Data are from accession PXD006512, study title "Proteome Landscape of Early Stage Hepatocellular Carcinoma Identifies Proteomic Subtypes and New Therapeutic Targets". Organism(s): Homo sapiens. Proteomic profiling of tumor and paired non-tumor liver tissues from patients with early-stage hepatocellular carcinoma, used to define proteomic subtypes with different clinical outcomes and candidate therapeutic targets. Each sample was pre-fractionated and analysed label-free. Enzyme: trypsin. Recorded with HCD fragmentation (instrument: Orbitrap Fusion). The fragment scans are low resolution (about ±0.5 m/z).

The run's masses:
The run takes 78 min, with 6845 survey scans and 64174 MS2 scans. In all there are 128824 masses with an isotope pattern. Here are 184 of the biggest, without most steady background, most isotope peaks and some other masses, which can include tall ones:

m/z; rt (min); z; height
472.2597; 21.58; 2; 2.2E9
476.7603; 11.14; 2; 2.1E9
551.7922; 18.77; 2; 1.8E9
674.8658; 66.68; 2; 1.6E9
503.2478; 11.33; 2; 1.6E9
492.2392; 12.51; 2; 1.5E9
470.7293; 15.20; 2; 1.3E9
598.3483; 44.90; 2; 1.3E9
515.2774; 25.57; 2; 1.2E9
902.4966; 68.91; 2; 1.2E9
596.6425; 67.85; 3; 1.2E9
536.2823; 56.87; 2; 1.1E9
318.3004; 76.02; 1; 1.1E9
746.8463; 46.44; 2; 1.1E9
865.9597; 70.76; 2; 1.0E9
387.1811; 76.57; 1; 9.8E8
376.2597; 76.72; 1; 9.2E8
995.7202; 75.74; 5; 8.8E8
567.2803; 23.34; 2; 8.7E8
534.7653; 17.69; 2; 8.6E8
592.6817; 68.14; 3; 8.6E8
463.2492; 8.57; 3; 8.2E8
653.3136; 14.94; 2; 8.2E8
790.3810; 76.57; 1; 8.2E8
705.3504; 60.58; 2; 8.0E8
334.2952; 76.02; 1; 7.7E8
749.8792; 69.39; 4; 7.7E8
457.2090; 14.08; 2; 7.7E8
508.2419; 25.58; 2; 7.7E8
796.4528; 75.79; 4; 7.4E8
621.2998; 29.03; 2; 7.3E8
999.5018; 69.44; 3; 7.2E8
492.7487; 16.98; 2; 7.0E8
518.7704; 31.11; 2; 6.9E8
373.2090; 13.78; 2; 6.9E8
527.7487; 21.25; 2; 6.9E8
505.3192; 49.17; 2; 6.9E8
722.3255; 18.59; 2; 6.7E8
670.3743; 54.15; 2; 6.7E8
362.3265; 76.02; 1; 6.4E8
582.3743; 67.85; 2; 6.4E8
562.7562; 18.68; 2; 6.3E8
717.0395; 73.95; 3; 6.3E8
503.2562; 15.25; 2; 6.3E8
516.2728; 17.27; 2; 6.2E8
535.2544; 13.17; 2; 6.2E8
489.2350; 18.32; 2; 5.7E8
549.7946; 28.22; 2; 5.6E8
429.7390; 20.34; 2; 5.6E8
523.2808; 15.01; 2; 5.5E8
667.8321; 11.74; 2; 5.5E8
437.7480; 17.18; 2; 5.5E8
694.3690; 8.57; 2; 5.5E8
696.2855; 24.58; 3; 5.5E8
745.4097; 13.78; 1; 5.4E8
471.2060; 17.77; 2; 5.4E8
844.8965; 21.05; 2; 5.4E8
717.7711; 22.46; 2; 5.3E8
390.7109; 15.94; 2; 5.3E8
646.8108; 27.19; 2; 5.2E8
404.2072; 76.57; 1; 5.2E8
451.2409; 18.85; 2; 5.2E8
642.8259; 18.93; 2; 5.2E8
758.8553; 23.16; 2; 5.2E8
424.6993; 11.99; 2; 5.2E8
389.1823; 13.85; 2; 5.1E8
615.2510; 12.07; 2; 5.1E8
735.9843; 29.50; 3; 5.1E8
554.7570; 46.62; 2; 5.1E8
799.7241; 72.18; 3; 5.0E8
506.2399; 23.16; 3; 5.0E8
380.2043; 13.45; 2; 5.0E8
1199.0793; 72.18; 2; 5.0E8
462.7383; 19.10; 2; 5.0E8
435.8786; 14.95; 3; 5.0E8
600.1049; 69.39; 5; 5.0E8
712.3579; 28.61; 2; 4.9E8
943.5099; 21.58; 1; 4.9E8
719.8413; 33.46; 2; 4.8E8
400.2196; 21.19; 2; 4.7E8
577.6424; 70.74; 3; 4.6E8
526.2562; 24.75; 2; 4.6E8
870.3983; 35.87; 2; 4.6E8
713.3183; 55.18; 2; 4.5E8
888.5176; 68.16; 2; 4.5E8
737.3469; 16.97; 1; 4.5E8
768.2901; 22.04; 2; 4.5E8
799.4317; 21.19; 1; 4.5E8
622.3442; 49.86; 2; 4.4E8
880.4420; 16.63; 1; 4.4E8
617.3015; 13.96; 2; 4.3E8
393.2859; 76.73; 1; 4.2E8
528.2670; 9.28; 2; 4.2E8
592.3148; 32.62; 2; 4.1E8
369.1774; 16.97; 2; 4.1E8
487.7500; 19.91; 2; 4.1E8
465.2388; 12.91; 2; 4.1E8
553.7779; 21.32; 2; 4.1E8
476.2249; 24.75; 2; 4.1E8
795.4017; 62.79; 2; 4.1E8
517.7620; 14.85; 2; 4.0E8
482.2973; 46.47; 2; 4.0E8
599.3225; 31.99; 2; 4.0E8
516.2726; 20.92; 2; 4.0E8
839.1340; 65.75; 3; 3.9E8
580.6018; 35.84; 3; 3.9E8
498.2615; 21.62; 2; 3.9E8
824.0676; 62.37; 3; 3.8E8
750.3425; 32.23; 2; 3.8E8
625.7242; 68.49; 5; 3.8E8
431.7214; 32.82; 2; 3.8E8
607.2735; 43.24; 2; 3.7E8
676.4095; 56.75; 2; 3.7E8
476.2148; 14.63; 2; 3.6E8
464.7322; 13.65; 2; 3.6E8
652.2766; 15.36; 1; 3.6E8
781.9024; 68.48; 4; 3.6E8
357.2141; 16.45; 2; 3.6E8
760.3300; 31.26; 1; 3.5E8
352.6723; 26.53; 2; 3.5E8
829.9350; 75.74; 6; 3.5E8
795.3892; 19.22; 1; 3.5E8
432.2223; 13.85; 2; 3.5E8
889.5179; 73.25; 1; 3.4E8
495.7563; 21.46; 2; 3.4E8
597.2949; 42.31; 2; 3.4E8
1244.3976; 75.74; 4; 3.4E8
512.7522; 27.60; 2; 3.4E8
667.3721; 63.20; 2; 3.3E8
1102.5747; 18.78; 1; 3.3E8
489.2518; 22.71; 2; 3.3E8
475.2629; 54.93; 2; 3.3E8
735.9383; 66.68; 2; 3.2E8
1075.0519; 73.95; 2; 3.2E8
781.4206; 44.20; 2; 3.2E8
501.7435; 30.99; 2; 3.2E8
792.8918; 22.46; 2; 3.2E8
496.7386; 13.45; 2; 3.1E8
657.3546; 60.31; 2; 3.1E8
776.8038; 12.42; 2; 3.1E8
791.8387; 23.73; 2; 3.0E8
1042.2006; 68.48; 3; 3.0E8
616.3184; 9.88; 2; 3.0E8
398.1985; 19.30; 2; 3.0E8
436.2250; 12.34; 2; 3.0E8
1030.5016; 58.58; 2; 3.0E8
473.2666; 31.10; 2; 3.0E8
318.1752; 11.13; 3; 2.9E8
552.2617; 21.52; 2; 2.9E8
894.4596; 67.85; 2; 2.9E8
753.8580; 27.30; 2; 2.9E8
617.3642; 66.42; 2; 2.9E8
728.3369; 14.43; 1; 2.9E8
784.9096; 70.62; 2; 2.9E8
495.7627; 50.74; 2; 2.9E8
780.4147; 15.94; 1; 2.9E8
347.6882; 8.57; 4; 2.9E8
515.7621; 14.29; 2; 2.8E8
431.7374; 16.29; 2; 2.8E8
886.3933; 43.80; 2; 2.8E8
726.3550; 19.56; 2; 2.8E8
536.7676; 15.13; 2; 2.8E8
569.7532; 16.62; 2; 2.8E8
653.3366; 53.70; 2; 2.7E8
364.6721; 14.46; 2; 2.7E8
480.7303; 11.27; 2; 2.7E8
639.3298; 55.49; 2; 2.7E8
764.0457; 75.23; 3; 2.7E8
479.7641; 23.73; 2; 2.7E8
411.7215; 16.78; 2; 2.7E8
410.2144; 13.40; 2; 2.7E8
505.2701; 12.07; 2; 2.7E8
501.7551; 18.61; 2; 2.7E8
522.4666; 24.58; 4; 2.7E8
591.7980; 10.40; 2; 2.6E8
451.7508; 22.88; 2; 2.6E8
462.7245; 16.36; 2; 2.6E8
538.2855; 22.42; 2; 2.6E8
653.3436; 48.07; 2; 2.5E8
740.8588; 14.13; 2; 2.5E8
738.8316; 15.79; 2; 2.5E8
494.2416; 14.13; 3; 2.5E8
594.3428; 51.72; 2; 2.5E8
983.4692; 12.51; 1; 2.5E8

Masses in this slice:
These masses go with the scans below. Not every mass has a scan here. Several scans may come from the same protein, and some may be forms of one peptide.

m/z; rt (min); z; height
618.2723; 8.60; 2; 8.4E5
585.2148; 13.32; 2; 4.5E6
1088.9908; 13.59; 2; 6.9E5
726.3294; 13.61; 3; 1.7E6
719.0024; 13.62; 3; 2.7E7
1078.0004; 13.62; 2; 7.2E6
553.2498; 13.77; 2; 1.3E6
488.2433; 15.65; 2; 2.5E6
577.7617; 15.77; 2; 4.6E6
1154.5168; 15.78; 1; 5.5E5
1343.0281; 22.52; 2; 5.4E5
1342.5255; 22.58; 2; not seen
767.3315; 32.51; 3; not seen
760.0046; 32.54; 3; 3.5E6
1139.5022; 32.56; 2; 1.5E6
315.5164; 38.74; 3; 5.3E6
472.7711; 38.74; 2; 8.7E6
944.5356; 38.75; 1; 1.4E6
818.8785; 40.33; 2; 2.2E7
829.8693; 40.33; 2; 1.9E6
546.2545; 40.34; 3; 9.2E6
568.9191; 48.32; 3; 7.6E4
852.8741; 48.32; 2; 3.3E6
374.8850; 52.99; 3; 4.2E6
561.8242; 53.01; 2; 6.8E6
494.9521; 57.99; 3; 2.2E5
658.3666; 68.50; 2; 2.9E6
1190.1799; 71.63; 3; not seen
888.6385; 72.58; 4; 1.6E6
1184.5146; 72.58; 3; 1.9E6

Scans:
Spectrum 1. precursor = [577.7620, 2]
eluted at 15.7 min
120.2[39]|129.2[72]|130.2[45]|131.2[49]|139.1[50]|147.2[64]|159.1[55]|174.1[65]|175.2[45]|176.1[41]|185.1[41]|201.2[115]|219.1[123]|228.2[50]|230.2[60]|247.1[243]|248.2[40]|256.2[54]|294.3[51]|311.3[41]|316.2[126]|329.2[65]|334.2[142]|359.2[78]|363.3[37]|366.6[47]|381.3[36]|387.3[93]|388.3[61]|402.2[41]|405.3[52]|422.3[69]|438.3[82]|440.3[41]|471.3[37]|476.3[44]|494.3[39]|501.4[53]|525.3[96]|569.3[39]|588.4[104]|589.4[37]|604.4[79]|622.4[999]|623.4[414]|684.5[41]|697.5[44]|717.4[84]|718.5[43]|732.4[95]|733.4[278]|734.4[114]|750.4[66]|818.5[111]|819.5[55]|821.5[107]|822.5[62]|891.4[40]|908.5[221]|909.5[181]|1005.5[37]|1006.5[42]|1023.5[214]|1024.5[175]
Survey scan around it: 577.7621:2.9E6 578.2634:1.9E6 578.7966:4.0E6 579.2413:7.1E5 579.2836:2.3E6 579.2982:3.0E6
Putative IDs: {"MDSAQPSGSFK": "99%"}
Protein: L-serine dehydratase/L-threonine deaminase (SDS, P20132)
Peak identities: y6 at 622.4; y6 13C at 623.4; y7-NH3 at 733.4; b2 at 247.1; y9 at 908.5; y10 at 1023.5; y10 13C at 1024.5; b3 at 334.2; b3-H2O at 316.2; a2 at 219.1; y7-NH3 13C at 734.4; y8 at 821.5; y5 at 525.3; y7-H2O at 732.4; b4-H2O at 387.3; b7 at 717.4; y4 at 438.3; y6-H2O at 604.4; y1-H2O at 129.2; y7 at 750.4; y1 at 147.2; y8 13C at 822.5; b4 at 405.3; y2 at 294.3; b7 13C at 718.5; y10-NH3 at 1006.5; y9-NH3 at 891.4; immonium F at 120.2; y10-H2O at 1005.5; y3-H2O at 363.3; y3 at 381.3

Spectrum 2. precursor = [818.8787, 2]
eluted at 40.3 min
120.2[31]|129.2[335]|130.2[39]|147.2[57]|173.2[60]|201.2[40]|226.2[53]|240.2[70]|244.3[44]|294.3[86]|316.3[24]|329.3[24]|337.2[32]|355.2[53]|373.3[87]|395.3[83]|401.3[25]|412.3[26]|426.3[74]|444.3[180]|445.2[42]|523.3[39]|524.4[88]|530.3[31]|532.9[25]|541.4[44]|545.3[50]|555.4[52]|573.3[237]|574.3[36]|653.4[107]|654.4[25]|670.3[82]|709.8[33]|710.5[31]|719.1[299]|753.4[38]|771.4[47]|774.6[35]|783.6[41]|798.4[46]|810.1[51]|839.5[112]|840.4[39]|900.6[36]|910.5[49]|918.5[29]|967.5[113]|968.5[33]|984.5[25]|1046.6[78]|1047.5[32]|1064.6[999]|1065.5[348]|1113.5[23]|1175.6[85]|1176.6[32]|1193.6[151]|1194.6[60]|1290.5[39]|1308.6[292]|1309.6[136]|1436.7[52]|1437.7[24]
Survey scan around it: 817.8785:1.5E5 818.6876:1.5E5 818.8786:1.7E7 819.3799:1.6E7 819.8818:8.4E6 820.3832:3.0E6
Putative IDs: {"AEKDEPGAWEETFK": "99%"}
Protein: Neutral alpha-glucosidase AB (GANAB, Q14697)
Peak identities: y9 at 1064.6; y9 13C at 1065.5; y1-H2O at 129.2; y12++ at 719.1; y11 at 1308.6; b5 at 573.3; b4 at 444.3; y10 at 1193.6; y11 13C at 1309.6; y8 at 967.5; y6 at 839.5; y5 or b6-NH3 at 653.4; y4 at 524.4; y2 at 294.3; y10-H2O at 1175.6; y3 at 395.3; b6 at 670.3; y9-H2O at 1046.6; b4-H2O at 426.3; y10 13C at 1194.6; a2 at 173.2; y1 at 147.2; b5-H2O at 555.4; y12 at 1436.7; p-H2O++ at 810.1; a5 at 545.3; y7 at 910.5; b8 at 798.4; b4 13C at 445.2; y13++ at 783.6; b2 at 201.2; y6 13C at 840.4; y11-H2O at 1290.5; b5 13C at 574.3; y8 13C at 968.5; immonium F at 120.2; b9 at 984.5; y9++ at 532.9; y12 13C at 1437.7; b3 at 329.3; b10 at 1113.5

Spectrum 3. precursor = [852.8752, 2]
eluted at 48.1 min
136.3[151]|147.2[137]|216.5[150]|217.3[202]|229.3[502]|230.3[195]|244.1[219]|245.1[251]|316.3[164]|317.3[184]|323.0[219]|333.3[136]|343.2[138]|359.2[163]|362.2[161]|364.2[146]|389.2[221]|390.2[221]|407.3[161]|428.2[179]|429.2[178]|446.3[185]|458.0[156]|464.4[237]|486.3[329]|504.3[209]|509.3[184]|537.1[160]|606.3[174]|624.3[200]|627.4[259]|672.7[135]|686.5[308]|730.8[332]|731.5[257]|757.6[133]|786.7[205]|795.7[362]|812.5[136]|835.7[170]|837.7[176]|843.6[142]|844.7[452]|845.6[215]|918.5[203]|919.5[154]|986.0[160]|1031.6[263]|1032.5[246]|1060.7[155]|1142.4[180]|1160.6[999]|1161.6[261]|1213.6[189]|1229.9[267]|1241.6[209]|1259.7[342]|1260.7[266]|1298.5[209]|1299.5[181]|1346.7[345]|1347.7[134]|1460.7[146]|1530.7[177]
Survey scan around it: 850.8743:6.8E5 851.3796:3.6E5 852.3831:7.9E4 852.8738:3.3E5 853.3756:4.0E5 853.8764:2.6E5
Putative IDs: {"DENSVELTMAEGPYK with a sodium ion in place of a proton (+21.982 Da); the site is not settled": "90%"}
Protein: Neutral alpha-glucosidase AB (GANAB, Q14697)
Peak identities: y10 at 1160.6; y14++ at 795.7; y12 at 1346.7; y11 at 1259.7; y13++ at 730.8; y6 at 686.5; y11 13C at 1260.7; y9 at 1031.6; y10 13C at 1161.6; b2 at 245.1; y4 at 464.4; y3-H2O at 389.2; y3-NH3 at 390.2; b12 at 1298.5; b11 at 1241.6; y8 at 918.5; a2 at 217.3; a11 at 1213.6; b4 or y4-H2O at 446.3; b12 13C at 1299.5; b4-H2O at 428.2; a14 at 1530.7; b3 at 359.2; y3 at 407.3; immonium Y at 136.3; y13 at 1460.7; y1 at 147.2; y12 13C at 1347.7

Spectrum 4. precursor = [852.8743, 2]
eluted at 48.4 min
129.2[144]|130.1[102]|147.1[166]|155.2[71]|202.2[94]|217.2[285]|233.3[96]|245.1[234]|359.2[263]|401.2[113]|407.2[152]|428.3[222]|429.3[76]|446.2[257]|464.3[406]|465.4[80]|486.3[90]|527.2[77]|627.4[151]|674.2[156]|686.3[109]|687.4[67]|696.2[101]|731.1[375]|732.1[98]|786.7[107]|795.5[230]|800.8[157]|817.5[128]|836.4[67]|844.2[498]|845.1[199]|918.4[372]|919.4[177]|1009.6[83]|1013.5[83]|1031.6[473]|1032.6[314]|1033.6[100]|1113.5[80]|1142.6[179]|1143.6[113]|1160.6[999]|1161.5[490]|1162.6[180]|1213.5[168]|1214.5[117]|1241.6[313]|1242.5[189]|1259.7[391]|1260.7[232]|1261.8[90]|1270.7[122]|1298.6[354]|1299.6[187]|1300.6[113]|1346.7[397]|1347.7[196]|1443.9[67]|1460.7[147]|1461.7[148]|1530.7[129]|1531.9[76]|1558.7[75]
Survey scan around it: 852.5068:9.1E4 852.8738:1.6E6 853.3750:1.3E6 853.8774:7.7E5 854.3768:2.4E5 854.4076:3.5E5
Putative IDs: unknown

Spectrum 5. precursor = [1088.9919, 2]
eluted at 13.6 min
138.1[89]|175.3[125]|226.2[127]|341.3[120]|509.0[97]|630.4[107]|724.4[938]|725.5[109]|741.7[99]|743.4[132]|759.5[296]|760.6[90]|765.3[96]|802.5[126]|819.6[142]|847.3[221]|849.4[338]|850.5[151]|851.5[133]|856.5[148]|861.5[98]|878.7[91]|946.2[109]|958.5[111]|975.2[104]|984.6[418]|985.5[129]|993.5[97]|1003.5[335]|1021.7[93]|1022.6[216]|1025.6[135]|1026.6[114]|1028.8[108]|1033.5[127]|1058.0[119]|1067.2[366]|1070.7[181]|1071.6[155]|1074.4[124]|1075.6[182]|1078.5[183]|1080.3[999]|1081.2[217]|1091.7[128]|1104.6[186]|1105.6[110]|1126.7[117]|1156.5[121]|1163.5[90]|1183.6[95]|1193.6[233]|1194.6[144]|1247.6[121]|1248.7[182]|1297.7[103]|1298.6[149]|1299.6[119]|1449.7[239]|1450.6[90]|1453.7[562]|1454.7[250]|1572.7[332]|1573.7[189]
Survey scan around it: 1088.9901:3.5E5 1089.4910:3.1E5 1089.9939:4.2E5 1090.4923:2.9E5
Putative IDs: no peptide assigned

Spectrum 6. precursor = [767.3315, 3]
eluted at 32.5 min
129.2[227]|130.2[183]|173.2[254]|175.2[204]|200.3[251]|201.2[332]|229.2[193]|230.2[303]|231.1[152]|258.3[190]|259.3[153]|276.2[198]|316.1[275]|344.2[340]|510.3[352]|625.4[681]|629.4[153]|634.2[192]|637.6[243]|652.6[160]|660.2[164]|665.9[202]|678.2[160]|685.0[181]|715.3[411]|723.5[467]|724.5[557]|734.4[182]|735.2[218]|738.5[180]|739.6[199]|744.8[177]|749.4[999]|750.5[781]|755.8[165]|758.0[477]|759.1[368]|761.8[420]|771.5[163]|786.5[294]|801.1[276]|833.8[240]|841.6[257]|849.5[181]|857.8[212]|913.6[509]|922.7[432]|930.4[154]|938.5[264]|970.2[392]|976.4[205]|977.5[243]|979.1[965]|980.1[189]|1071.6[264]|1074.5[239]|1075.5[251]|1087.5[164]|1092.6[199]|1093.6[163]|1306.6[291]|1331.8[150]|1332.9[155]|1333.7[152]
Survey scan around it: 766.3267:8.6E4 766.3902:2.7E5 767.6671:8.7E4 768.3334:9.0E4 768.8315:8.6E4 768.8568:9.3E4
Putative IDs: {"DDIIENAPTTHTEEYSGEEK + a sodium ion in place of a proton (+21.982 Da) (site open)": "90%"}
Protein: Protein arginine N-methyltransferase 5 (PRMT5, O14744)
Peak identities: y17++ at 979.1; y16++ at 922.7; p-H2O+++ at 761.8; b3 at 344.2; y14++ at 801.1; a3 at 316.1; y7 at 841.6; y9-H2O at 1075.5; y1-H2O at 129.2; y15++ at 857.8; y2 at 276.2; b7 at 771.5

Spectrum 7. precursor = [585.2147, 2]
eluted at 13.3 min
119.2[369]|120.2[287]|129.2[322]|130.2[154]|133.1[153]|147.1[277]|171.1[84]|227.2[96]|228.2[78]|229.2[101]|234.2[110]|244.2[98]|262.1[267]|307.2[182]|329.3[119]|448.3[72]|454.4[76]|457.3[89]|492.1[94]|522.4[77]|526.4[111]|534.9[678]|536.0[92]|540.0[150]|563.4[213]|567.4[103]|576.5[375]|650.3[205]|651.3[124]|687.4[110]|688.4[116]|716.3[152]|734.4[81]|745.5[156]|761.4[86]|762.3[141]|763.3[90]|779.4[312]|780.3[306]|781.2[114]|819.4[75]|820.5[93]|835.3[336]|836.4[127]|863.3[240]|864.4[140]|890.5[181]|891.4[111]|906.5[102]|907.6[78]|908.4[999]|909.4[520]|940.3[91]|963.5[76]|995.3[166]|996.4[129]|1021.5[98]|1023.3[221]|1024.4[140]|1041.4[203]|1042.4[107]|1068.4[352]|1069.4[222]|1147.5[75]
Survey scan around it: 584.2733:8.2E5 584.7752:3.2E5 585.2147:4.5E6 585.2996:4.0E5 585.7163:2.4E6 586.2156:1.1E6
Putative IDs: unidentified

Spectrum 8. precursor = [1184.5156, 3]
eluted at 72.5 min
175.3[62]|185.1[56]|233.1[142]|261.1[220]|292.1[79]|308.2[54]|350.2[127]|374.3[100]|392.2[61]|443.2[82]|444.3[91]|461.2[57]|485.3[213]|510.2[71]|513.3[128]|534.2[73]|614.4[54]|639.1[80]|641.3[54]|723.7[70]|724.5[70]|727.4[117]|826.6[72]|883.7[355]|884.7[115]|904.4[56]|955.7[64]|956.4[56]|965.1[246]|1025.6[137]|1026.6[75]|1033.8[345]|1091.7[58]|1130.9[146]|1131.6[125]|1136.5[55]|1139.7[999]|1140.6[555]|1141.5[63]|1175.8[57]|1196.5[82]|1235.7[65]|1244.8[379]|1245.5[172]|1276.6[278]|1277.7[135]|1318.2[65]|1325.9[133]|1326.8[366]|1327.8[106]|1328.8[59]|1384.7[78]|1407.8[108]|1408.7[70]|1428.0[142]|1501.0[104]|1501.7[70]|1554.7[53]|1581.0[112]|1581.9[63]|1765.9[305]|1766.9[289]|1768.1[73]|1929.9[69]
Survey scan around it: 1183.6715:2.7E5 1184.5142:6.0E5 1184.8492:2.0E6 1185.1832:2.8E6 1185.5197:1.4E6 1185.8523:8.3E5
Putative IDs: {"EMMC[Carbamidomethyl]FSDYPIPDHYPNFMHNAQVLEYFR": "99%"}
Protein: Flavin-containing monooxygenase 5 (FMO5, P49326)
Peak identities: y9 or y18++ at 1139.7; y20++ at 1244.8; y14++ at 883.7; y16++ at 1033.8; y14 at 1765.9; y14 13C at 1766.9; y10 at 1276.6; y15++ at 965.1; b2 at 261.1; y3 at 485.3; a2 at 233.1; y8 at 1025.6; y10 13C at 1277.7; y21++ at 1325.9; y8++ at 513.3; b5++ at 350.2; y5 at 727.4; y25++ at 1581.0; y11 at 1407.8; y24++ at 1501.0; b3-H2O at 374.3; y19++ at 1196.5; y10++ at 639.1; y8 13C at 1026.6; b4-H2O at 534.2; y6 at 826.6; y11 13C at 1408.7; y20-H2O++ at 1235.7; y1 at 175.3; b3 at 392.2; y4 at 614.4; y12 at 1554.7

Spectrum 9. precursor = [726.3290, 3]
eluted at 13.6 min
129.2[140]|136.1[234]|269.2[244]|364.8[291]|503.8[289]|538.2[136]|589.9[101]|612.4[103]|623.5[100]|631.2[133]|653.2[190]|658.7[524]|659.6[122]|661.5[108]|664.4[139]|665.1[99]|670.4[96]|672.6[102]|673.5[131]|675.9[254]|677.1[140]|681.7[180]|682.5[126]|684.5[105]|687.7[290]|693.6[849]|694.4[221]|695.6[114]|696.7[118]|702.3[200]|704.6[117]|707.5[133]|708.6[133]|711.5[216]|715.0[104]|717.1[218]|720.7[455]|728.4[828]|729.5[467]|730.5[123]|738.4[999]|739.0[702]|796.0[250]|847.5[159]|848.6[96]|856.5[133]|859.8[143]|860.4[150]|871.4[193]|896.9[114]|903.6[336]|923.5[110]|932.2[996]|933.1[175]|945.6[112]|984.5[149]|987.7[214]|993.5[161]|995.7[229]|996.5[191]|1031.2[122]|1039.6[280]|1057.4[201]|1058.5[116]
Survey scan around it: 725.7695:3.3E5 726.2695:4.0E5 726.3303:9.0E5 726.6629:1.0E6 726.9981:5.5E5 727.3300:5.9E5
Putative IDs: {"VSQGSKDPAEGDGAQPEETPR + a sodium ion in place of a proton (+21.982 Da) (site open)": "90%"}
Protein: Neutral alpha-glucosidase AB (GANAB, Q14697)
Peak identities: y14++ at 738.4; y18++ at 932.2; y20+++ at 693.6; y6 at 728.4; y6 13C at 729.5; p-H2O+++ at 720.7; y17++ at 903.6; y6++ at 364.8; y20++ at 1039.6; y15++ at 796.0; b7 at 702.3; y9 at 984.5; y16++ at 859.8; y7 at 856.5; y5 at 631.2; b14++ at 661.5

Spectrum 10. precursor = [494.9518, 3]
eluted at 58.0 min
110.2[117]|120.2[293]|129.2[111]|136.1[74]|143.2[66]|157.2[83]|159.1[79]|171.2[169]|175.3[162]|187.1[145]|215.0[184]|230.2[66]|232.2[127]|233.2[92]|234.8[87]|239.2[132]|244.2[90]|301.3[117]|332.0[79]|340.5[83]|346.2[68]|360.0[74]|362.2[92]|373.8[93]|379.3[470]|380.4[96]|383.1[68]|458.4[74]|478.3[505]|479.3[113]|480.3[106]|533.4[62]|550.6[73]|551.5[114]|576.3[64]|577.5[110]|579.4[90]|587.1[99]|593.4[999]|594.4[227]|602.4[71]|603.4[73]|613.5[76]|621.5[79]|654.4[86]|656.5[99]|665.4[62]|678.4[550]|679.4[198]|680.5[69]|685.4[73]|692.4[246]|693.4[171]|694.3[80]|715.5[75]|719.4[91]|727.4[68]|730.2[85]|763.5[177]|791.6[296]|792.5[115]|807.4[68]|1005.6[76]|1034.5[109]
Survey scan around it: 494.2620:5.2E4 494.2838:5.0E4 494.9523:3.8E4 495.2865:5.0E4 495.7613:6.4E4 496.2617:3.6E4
Putative IDs: {"VVIHTAGLVDVFGR": "99%"}
Protein: 3 beta-hydroxysteroid dehydrogenase type 7 (HSD3B7, Q9H2F3)
Peak identities: y5 at 593.4; b7 at 678.4; y4 at 478.3; y3 at 379.3; b8 at 791.6; immonium F at 120.2; y6 at 692.4; y5 13C at 594.4; b7 13C at 679.4; a2 at 171.2; y1 at 175.3; y2 at 232.2; immonium H at 110.2; b8 13C at 792.5; y4 13C at 479.3; y11-H2O++ at 577.5; y10 at 1034.5; y3 13C at 380.4; y3-NH3 at 362.2; b6 at 621.5; b10 at 1005.6; y9-H2O++ at 458.4; b6-H2O at 603.4; y5-NH3 at 576.3

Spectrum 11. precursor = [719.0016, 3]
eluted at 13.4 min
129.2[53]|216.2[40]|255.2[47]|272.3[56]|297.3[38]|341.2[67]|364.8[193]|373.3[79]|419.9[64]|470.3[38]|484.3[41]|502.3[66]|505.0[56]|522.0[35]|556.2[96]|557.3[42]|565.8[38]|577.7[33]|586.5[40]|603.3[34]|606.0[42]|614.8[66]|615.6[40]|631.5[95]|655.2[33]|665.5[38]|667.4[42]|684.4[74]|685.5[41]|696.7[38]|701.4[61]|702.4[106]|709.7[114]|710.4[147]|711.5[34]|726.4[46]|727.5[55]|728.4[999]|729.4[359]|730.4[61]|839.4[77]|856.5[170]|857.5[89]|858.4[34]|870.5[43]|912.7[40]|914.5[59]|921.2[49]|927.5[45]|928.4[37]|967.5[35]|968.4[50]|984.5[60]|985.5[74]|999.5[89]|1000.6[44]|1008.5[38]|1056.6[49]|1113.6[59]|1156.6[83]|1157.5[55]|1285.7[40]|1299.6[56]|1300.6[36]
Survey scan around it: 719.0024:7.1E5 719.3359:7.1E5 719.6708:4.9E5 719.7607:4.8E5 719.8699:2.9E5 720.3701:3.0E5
Compared with scan 9, this peptide measures about 21.98 Da lighter. The peaks in common include that scan's b7, y5, y6, y6++, y7 and y9. Moved by the same mass, divided by the ion's charge: that scan's y14++ to 727.5, y18++ to 921.2.
Putative IDs: {"VSQGSKDPAEGDGAQPEETPR": "99%"}
Protein: Neutral alpha-glucosidase AB (GANAB, Q14697)
Peak identities: y6 at 728.4; y6 13C at 729.4; y6++ at 364.8; y7 at 856.5; y6-H2O at 710.4; b7 at 702.4; y5 at 631.5; b10 at 999.5; y7 13C at 857.5; y11 at 1156.6; y3 at 373.3; b7-H2O at 684.4; b13++ at 614.8; y4 at 502.3; y9 at 984.5; y2 at 272.3; b14 at 1299.6; y11 13C at 1157.5; y14++ at 727.5; b11 at 1056.6; y18++ at 921.2; y2-NH3 at 255.2; y8 at 927.5; b10 13C at 1000.6; b9 at 870.5; b7-H2O 13C at 685.5; y4-H2O at 484.3; y12 at 1285.7; b12++ at 586.5; b3-H2O at 297.3; b14 13C at 1300.6; y9-NH3 at 967.5; y6-H2O 13C at 711.5

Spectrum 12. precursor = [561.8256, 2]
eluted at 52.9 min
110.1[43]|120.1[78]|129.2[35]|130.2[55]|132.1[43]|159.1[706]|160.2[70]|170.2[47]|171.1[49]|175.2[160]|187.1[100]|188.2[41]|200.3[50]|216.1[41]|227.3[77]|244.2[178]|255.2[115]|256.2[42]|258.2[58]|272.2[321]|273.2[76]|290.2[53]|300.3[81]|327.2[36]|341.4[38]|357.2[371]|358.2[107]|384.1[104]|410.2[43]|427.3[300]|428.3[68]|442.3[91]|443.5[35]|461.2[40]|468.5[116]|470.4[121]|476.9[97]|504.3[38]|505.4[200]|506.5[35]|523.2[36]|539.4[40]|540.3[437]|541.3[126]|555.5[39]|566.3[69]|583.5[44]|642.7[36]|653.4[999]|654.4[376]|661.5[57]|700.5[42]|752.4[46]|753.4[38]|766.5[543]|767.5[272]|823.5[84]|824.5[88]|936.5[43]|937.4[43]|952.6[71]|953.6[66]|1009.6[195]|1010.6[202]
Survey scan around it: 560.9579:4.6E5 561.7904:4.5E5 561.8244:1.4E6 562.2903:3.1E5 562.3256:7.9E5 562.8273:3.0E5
Putative IDs: {"LGWILIHDR": "99%"}
Protein: Tyrosine aminotransferase (TAT, P17735)
Peak identities: y5 at 653.4; immonium W at 159.1; y6 at 766.5; y4 at 540.3; y5 13C at 654.4; b3 at 357.2; y3 at 427.3; y6 13C at 767.5; y8++ at 505.4; y8 at 1009.6; y1 at 175.2; y4 13C at 541.3; b4 at 470.4; b3 13C at 358.2; y6++ at 384.1; y7++ at 476.9; a4 at 442.3; y7 at 952.6; y3 13C at 428.3; y2 at 290.2; b2 at 171.1; b5 at 583.5; y3-NH3 at 410.2; immonium H at 110.1; y4-NH3 at 523.2; y5++ at 327.2

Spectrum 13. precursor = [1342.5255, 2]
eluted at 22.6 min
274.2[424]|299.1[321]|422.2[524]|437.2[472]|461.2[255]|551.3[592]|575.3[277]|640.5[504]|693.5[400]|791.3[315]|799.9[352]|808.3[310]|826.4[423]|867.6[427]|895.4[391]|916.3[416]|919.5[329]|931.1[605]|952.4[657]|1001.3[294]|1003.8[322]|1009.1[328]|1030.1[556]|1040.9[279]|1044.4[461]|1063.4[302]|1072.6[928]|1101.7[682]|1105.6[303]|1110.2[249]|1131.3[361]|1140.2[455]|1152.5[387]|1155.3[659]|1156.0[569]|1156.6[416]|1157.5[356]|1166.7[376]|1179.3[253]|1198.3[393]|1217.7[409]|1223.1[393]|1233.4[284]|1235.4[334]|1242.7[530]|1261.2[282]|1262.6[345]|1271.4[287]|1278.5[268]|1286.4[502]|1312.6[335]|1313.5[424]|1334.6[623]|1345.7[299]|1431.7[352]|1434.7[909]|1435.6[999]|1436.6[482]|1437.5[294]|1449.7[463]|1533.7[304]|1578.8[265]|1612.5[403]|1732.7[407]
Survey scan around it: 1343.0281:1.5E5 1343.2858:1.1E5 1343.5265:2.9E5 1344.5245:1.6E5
Putative IDs: {"IQEFC[Carbamidomethyl]EQHYHC[Carbamidomethyl]AEGSQEEC[Carbamidomethyl]DK": "99%"}
Protein: Tyrosine aminotransferase (TAT, P17735)
Peak identities: b8 at 1072.6; y8 at 952.4; y4 at 551.3; y3 at 422.2; y12 at 1449.7; b13 at 1732.7; y13 at 1612.5; y7 at 895.4; y10 at 1152.5; y11 at 1312.6; y6 at 808.3

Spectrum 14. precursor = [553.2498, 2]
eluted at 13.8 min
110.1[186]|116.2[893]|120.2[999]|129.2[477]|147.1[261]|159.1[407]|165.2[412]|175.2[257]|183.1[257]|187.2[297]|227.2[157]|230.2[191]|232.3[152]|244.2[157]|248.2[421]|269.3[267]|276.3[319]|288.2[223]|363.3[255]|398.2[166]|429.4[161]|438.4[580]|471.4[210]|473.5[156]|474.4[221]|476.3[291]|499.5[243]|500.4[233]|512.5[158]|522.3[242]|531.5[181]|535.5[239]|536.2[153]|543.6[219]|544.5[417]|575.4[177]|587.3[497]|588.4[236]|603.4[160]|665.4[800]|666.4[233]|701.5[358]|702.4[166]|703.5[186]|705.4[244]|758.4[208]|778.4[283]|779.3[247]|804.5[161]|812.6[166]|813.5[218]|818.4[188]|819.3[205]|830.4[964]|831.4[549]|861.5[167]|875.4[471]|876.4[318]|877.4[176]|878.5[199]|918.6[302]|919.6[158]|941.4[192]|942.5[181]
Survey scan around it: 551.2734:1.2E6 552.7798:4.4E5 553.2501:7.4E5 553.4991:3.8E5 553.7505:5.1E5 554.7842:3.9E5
Putative IDs: {"FQENPEEGR": "99%"}
Protein: Flavin-containing monooxygenase 5 (FMO5, P49326)
Peak identities: y7 at 830.4; y7 13C at 831.4; y5 at 587.3; a2 at 248.2; p-H2O++ at 544.5; y6 at 701.5; b2 at 276.3; y1 at 175.2; y5 13C at 588.4; y8-NH3 at 941.4; y6 13C at 702.4; y2 at 232.3

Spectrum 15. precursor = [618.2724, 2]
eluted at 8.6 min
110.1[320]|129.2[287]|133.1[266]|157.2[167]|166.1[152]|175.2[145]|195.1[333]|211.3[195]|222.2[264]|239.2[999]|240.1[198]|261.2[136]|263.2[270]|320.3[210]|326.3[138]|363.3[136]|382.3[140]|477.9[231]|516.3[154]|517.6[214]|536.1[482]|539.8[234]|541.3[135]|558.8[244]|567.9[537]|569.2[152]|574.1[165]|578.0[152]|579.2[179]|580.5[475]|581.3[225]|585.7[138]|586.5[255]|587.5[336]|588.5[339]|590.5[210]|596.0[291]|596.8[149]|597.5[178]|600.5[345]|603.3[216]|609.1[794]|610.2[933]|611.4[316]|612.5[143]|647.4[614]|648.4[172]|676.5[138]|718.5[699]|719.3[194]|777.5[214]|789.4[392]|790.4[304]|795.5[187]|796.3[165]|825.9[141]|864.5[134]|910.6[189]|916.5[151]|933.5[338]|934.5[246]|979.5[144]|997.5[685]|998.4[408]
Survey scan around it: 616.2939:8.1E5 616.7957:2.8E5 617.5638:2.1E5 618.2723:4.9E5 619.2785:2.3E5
Putative IDs: {"THSDSKPYGPM[Oxidation]": "99%"}
Protein: Neutral alpha-glucosidase AB (GANAB, Q14697)
Peak identities: b2 at 239.2; p-NH3++ at 610.2; p-H2O++ at 609.1; y9 at 997.5; y10++ at 567.9; b10++ at 536.1; y5 at 580.5; y9 13C at 998.4; immonium H at 110.1; y2 at 263.2; y7-H2O at 777.5; y3 at 320.3; a2 at 211.3; y8 at 910.6; y7 at 795.5; y1 at 166.1; b8 at 916.5; y9-H2O at 979.5; b3 at 326.3

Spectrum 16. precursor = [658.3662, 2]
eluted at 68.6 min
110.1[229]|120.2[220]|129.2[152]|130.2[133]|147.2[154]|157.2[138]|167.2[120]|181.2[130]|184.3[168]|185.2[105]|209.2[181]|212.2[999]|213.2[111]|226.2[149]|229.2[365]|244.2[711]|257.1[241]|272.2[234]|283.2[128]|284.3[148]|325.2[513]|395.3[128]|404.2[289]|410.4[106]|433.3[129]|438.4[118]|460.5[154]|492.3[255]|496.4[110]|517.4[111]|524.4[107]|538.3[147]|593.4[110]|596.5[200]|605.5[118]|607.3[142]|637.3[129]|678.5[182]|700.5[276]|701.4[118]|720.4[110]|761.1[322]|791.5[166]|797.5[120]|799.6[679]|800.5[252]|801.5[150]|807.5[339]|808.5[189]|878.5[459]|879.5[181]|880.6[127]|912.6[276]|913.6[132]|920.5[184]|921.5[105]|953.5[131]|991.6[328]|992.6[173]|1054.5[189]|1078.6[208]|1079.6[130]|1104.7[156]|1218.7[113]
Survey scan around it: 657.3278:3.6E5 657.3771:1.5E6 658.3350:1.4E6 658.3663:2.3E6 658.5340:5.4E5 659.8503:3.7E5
Putative IDs: {"PNLLSLAFTDPK": "99%"}
Protein: Flavin-containing monooxygenase 5 (FMO5, P49326)
Peak identities: b2 at 212.2; y2 at 244.2; b3 at 325.2; y8 at 878.5; y9 at 991.6; immonium F at 120.2; b10-H2O at 1054.5; y6 at 678.5; y8 13C at 879.5; y9 13C at 992.6; y7 at 791.5; y10 at 1104.7; y1 at 147.2; y1-H2O at 129.2; y2-H2O at 226.2; y5 at 607.3; b4 at 438.4; y11 at 1218.7; y9++ at 496.4; a4 at 410.4

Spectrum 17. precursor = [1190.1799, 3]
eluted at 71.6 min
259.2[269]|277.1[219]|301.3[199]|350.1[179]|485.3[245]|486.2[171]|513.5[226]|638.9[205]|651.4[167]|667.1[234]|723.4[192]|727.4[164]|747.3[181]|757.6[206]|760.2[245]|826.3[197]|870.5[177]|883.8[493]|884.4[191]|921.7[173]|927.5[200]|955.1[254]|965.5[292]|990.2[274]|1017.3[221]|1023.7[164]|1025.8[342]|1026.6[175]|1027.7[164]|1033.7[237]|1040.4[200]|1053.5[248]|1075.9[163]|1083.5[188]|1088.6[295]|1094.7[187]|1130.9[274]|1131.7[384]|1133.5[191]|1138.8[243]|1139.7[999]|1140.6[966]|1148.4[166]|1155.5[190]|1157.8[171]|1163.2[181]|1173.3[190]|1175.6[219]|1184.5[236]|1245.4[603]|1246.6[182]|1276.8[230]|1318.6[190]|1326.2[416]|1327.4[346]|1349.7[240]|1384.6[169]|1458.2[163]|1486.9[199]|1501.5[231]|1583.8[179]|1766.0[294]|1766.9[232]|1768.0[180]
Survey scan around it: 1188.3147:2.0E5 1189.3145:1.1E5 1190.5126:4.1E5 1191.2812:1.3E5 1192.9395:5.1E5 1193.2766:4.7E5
Putative IDs: {"EM[Oxidation]MC[Carbamidomethyl]FSDYPIPDHYPNFMHNAQ[Deamidated]VLEYFR": "30%", "EM[Oxidation]MC[Carbamidomethyl]FSDYPIPDHYPNFMHN[Deamidated]AQVLEYFR": "30%", "EM[Oxidation]MC[Carbamidomethyl]FSDYPIPDHYPN[Deamidated]FMHNAQVLEYFR": "25%"}
The doubt is over which residue is modified.
Protein: Flavin-containing monooxygenase 5 (FMO5, P49326)
Peak identities for the leading candidate: y18++ at 1139.7; y20++ at 1245.4; y14++ at 883.8; y21++ at 1326.2; y15++ at 965.5; b2-H2O at 259.2; y3 at 485.3; p-H2O+++ at 1184.5; y24++ at 1501.5; b2 at 277.1; y6 at 826.3; y22++ at 1384.6; y5 at 727.4

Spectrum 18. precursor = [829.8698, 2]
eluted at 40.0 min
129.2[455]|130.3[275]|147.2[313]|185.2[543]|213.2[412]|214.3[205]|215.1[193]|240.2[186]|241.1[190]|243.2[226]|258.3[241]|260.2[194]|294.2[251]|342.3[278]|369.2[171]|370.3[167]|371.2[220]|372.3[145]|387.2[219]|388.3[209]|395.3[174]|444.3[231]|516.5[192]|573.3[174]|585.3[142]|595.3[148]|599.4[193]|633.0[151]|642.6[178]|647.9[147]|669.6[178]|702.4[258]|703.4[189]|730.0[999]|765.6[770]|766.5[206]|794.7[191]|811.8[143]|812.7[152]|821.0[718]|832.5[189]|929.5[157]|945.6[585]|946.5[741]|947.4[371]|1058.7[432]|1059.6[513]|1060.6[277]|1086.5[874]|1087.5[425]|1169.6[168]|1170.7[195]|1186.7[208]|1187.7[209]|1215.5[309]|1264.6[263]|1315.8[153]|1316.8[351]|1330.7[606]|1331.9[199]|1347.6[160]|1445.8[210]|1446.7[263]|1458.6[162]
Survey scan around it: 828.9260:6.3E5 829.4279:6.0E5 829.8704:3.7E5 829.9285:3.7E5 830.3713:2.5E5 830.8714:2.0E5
Against scan 2, this peptide measures about 21.98 Da heavier. Recurring here: that scan's b4, b5, y1, y2 and y3. Moved by the same mass, divided by the ion's charge: scan 2's y9 to 1086.5, y10 to 1215.5, y11 to 1330.7, y12 to 1458.6, y12++ to 730.0.
Putative IDs: {"AEKDEPGAWEETFK and a sodium ion in place of a proton (+21.982 Da), position not fixed by the fragments": "90%"}
Protein: Neutral alpha-glucosidase AB (GANAB, Q14697)
Peak identities: y12++ at 730.0; y9 at 1086.5; p-H2O++ at 821.0; y11 at 1330.7; y9 13C at 1087.5; y1 at 147.2; y10 at 1215.5; b11 at 1264.6; y2 at 294.2; b4 at 444.3; y11 13C at 1331.9; y13++ at 794.7; y3 at 395.3; b5 at 573.3; y12 at 1458.6; b12-H2O at 1347.6; b11++ at 633.0

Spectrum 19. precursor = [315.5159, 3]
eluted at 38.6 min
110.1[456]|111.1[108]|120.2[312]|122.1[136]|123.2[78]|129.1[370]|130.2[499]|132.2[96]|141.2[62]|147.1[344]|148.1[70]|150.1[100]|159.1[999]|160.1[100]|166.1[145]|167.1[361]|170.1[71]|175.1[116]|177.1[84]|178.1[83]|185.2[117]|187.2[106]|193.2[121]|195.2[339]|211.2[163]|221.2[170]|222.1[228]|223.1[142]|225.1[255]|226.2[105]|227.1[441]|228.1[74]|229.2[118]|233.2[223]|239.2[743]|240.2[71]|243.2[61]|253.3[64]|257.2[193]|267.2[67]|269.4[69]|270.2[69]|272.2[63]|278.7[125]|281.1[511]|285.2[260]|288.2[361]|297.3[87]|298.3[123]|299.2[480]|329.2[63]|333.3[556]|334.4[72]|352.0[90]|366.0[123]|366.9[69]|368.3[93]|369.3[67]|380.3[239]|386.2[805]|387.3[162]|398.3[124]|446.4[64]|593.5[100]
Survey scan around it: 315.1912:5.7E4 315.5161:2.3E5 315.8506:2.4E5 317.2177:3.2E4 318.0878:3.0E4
Putative IDs: {"LTHFIWK": "90%"}
Protein: Flavin-containing monooxygenase 5 (FMO5, P49326)
Peak identities: immonium W at 159.1; y2 at 333.3; immonium H at 110.1; y1-H2O at 129.1; y1 at 147.1; immonium F at 120.2; y5++ at 366.0; a2 at 187.2; y4 at 593.5; b3 at 352.0; y4++ at 297.3; y3 at 446.4

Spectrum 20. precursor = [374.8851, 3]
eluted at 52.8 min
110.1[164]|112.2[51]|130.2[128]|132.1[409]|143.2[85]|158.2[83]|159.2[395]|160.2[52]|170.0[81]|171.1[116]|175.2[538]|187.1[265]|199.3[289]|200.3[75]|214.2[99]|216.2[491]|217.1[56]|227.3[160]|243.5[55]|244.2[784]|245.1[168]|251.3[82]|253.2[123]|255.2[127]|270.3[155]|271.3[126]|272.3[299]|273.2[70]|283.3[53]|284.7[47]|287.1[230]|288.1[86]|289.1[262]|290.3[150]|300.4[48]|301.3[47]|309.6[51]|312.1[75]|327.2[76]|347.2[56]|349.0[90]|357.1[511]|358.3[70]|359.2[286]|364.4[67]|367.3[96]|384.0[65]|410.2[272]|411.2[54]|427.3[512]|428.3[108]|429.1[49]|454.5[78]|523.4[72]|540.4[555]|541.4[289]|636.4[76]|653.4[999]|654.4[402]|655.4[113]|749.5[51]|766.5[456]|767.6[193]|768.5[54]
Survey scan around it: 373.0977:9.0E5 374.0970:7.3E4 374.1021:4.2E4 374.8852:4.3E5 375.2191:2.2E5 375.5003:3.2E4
The same neutral mass as scan 12, at another charge and at about the same time. The peaks in common include scan 12's b3, y1, y3, y4, y5, y5++, y6 and y6++.
Putative IDs: {"LGWILIHDR": "99%"}
Protein: Tyrosine aminotransferase (TAT, P17735)
Peak identities: y5 at 653.4; y4 at 540.4; y1 at 175.2; y3 at 427.3; b3 at 357.1; y6 at 766.5; y5 13C at 654.4; immonium W at 159.2; y3-NH3 at 410.2; y6 13C at 767.6; immonium H at 110.1; b2 at 171.1; y3 13C at 428.3; y3++ at 214.2; b6++ at 349.0; a2 at 143.2; y1-NH3 at 158.2; y5++ at 327.2; y5-NH3 at 636.4; b3 13C at 358.3; y6++ at 384.0; y3-NH3 13C at 411.2; b5-H2O++ at 283.3; y6-NH3 at 749.5

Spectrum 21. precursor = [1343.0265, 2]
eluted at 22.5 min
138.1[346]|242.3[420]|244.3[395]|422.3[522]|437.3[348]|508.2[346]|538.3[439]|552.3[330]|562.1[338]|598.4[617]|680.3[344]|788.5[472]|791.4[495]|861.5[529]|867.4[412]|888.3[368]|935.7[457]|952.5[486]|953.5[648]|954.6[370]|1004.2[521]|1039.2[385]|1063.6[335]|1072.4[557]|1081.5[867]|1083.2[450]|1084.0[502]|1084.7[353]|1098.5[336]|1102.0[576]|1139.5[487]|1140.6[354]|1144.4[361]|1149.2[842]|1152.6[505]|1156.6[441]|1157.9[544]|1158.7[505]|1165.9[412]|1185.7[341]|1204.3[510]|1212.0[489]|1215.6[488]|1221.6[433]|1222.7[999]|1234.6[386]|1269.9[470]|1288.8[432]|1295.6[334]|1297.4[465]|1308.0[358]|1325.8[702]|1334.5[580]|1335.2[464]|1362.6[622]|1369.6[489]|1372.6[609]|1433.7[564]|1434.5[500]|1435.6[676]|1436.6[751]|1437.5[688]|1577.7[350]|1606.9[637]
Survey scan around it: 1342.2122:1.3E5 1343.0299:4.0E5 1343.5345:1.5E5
Putative IDs: {"IQEFC[Carbamidomethyl]EQHYHC[Carbamidomethyl]AEGSQEEC[Carbamidomethyl]DK via the M+1 peak": "99%"}
Protein: Tyrosine aminotransferase (TAT, P17735)
Peak identities: y9 at 1081.5; b10 at 1372.6; b8 at 1072.4; y3 at 422.3; y16++ at 1004.2; y10 at 1152.6; y17++ at 1084.0; y8 at 952.5; b2 at 242.3; y5 at 680.3

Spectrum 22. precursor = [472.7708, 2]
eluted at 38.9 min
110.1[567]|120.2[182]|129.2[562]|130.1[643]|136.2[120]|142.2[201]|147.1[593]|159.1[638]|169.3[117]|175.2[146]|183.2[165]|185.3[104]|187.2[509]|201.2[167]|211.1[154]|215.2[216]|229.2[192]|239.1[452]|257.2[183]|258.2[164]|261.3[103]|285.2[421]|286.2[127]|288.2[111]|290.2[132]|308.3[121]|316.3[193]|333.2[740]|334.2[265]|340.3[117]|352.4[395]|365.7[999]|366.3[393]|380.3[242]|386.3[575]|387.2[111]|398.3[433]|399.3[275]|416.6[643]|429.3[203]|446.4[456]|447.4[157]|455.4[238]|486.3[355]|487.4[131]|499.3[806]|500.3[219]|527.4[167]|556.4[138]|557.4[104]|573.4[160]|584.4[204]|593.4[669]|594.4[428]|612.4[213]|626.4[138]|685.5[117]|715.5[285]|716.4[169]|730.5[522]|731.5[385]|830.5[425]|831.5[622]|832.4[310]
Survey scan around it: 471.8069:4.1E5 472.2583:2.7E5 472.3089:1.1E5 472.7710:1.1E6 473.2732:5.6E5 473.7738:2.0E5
Same neutral mass as scan 19, in a different charge state and at about the same time. Shared peaks include scan 19's b3, y1, y2, y3, y4 and y5++.
Putative IDs: {"LTHFIWK": "99%"}
Protein: Flavin-containing monooxygenase 5 (FMO5, P49326)
Peak identities: y5++ at 365.7; b4 at 499.3; y2 at 333.2; y4 at 593.4; y6++ at 416.6; immonium W at 159.1; y6 at 831.5; y1 at 147.1; immonium H at 110.1; y1-H2O at 129.2; y5 at 730.5; a2 at 187.2; y3 at 446.4; b3 at 352.4; y6 13C at 832.4; b4 13C at 500.3; b2 at 215.2; b5 at 612.4; a5 at 584.4; y3-NH3 at 429.3; y2-NH3 at 316.3; immonium F at 120.2; y3 13C at 447.4

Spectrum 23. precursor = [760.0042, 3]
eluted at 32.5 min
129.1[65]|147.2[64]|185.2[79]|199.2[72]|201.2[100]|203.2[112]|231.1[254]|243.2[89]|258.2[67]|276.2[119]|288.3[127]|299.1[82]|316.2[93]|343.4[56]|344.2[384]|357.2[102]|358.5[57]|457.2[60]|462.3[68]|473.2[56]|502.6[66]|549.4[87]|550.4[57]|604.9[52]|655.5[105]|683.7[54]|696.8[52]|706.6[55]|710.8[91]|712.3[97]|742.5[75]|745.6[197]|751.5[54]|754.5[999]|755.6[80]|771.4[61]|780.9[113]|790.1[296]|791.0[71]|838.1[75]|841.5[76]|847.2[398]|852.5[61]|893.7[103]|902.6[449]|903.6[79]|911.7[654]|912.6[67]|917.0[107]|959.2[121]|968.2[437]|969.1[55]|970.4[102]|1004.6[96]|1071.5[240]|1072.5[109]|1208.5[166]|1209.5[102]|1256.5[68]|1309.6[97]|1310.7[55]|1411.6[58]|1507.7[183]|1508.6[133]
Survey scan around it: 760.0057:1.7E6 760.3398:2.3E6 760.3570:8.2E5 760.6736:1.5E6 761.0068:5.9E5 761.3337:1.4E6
Against scan 6, the neutral mass is about 21.98 Da lighter. The peaks in common include that scan's b3, b7, y2 and y7. Moved by the same mass, divided by the ion's charge: that scan's y14++ to 790.1, y15++ to 847.2, y16++ to 911.7, y17++ to 968.2.
Putative IDs: {"DDIIENAPTTHTEEYSGEEK": "99%"}
Protein: Protein arginine N-methyltransferase 5 (PRMT5, O14744)
Peak identities: y13++ at 754.5; y16++ at 911.7; y16-H2O++ at 902.6; y17++ at 968.2; y15++ at 847.2; b3 at 344.2; y14++ at 790.1; b2 at 231.1; y9 at 1071.5; y13-H2O++ at 745.6; y13 at 1507.7; y10 at 1208.5; y13 13C at 1508.6; y2 at 276.2; y14-H2O++ at 780.9; y3++ at 203.2; y9 13C at 1072.5; y11++ at 655.5; y10 13C at 1209.5; y8 at 970.4; y6 at 712.3; y11 at 1309.6; a3 at 316.2; y5 at 549.4; y7 at 841.5; y15-H2O++ at 838.1; y4 at 462.3; y2-H2O at 258.2; y1-H2O at 129.1; y1 at 147.2; b7 at 771.4; b4 at 457.2; y11 13C at 1310.7; y10++ at 604.9

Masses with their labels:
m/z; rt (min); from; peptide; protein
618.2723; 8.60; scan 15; THSDSKPYGPM[Oxidation]; GANAB
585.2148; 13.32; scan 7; no label; -
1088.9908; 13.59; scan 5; no label; -
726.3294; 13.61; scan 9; VSQGSKDPAEGDGAQPEETPR, carrying a sodium ion in place of a proton (+21.982 Da) at an undetermined site; GANAB
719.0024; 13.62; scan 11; VSQGSKDPAEGDGAQPEETPR; GANAB
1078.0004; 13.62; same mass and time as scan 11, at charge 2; VSQGSKDPAEGDGAQPEETPR; GANAB
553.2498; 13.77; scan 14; FQENPEEGR; FMO5
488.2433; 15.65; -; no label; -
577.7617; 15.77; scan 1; MDSAQPSGSFK; SDS
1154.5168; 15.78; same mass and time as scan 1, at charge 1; MDSAQPSGSFK; SDS
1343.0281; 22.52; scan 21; IQEFC[Carbamidomethyl]EQHYHC[Carbamidomethyl]AEGSQEEC[Carbamidomethyl]DK via the M+1 peak; TAT
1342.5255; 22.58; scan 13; IQEFC[Carbamidomethyl]EQHYHC[Carbamidomethyl]AEGSQEEC[Carbamidomethyl]DK; TAT
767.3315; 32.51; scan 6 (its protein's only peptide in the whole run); DDIIENAPTTHTEEYSGEEK + a sodium ion in place of a proton (+21.982 Da) (site open); PRMT5 (rests on one peptide)
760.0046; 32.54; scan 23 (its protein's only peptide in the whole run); DDIIENAPTTHTEEYSGEEK; PRMT5 (rests on one peptide)
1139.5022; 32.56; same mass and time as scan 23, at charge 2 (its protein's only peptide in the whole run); DDIIENAPTTHTEEYSGEEK; PRMT5 (rests on one peptide)
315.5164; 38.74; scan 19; LTHFIWK; FMO5
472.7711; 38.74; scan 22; LTHFIWK; FMO5
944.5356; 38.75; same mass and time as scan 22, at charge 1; LTHFIWK; FMO5
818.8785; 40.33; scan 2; AEKDEPGAWEETFK; GANAB
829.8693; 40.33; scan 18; AEKDEPGAWEETFK, carrying a sodium ion in place of a proton (+21.982 Da) at an undetermined site; GANAB
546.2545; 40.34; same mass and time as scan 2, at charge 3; AEKDEPGAWEETFK; GANAB
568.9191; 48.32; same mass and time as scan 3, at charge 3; DENSVELTMAEGPYK with a sodium ion in place of a proton (+21.982 Da) (unlocalised); GANAB
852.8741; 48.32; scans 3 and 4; DENSVELTMAEGPYK with a sodium ion in place of a proton (+21.982 Da) (unlocalised); GANAB
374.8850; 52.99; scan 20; LGWILIHDR; TAT
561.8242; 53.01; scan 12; LGWILIHDR; TAT
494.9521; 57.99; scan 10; VVIHTAGLVDVFGR; HSD3B7
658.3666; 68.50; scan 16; PNLLSLAFTDPK; FMO5
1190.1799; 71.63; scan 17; EM[Oxidation]MC[Carbamidomethyl]FSDYPIPDHYPNFMHNAQ[Deamidated]VLEYFR (site uncertain); FMO5
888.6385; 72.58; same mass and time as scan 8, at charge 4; EMMC[Carbamidomethyl]FSDYPIPDHYPNFMHNAQVLEYFR; FMO5
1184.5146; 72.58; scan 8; EMMC[Carbamidomethyl]FSDYPIPDHYPNFMHNAQVLEYFR; FMO5

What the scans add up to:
- Scans 2, 3, 9, 11, 15 and 18: 4 peptides of Neutral alpha-glucosidase AB (GANAB, Q14697). These scans cover residues 134-148, 186-206 and 218-242 of its 944 residues.
- Scans 8, 14, 16, 17, 19 and 22: 4 peptides of Flavin-containing monooxygenase 5 (FMO5, P49326). These scans cover residues 44-52, 66-93, 240-246 and 447-458 of its 533 residues.
- Scans 12, 13, 20 and 21: 2 peptides of Tyrosine aminotransferase (TAT, P17735). These scans cover residues 289-297 and 434-454 of its 454 residues.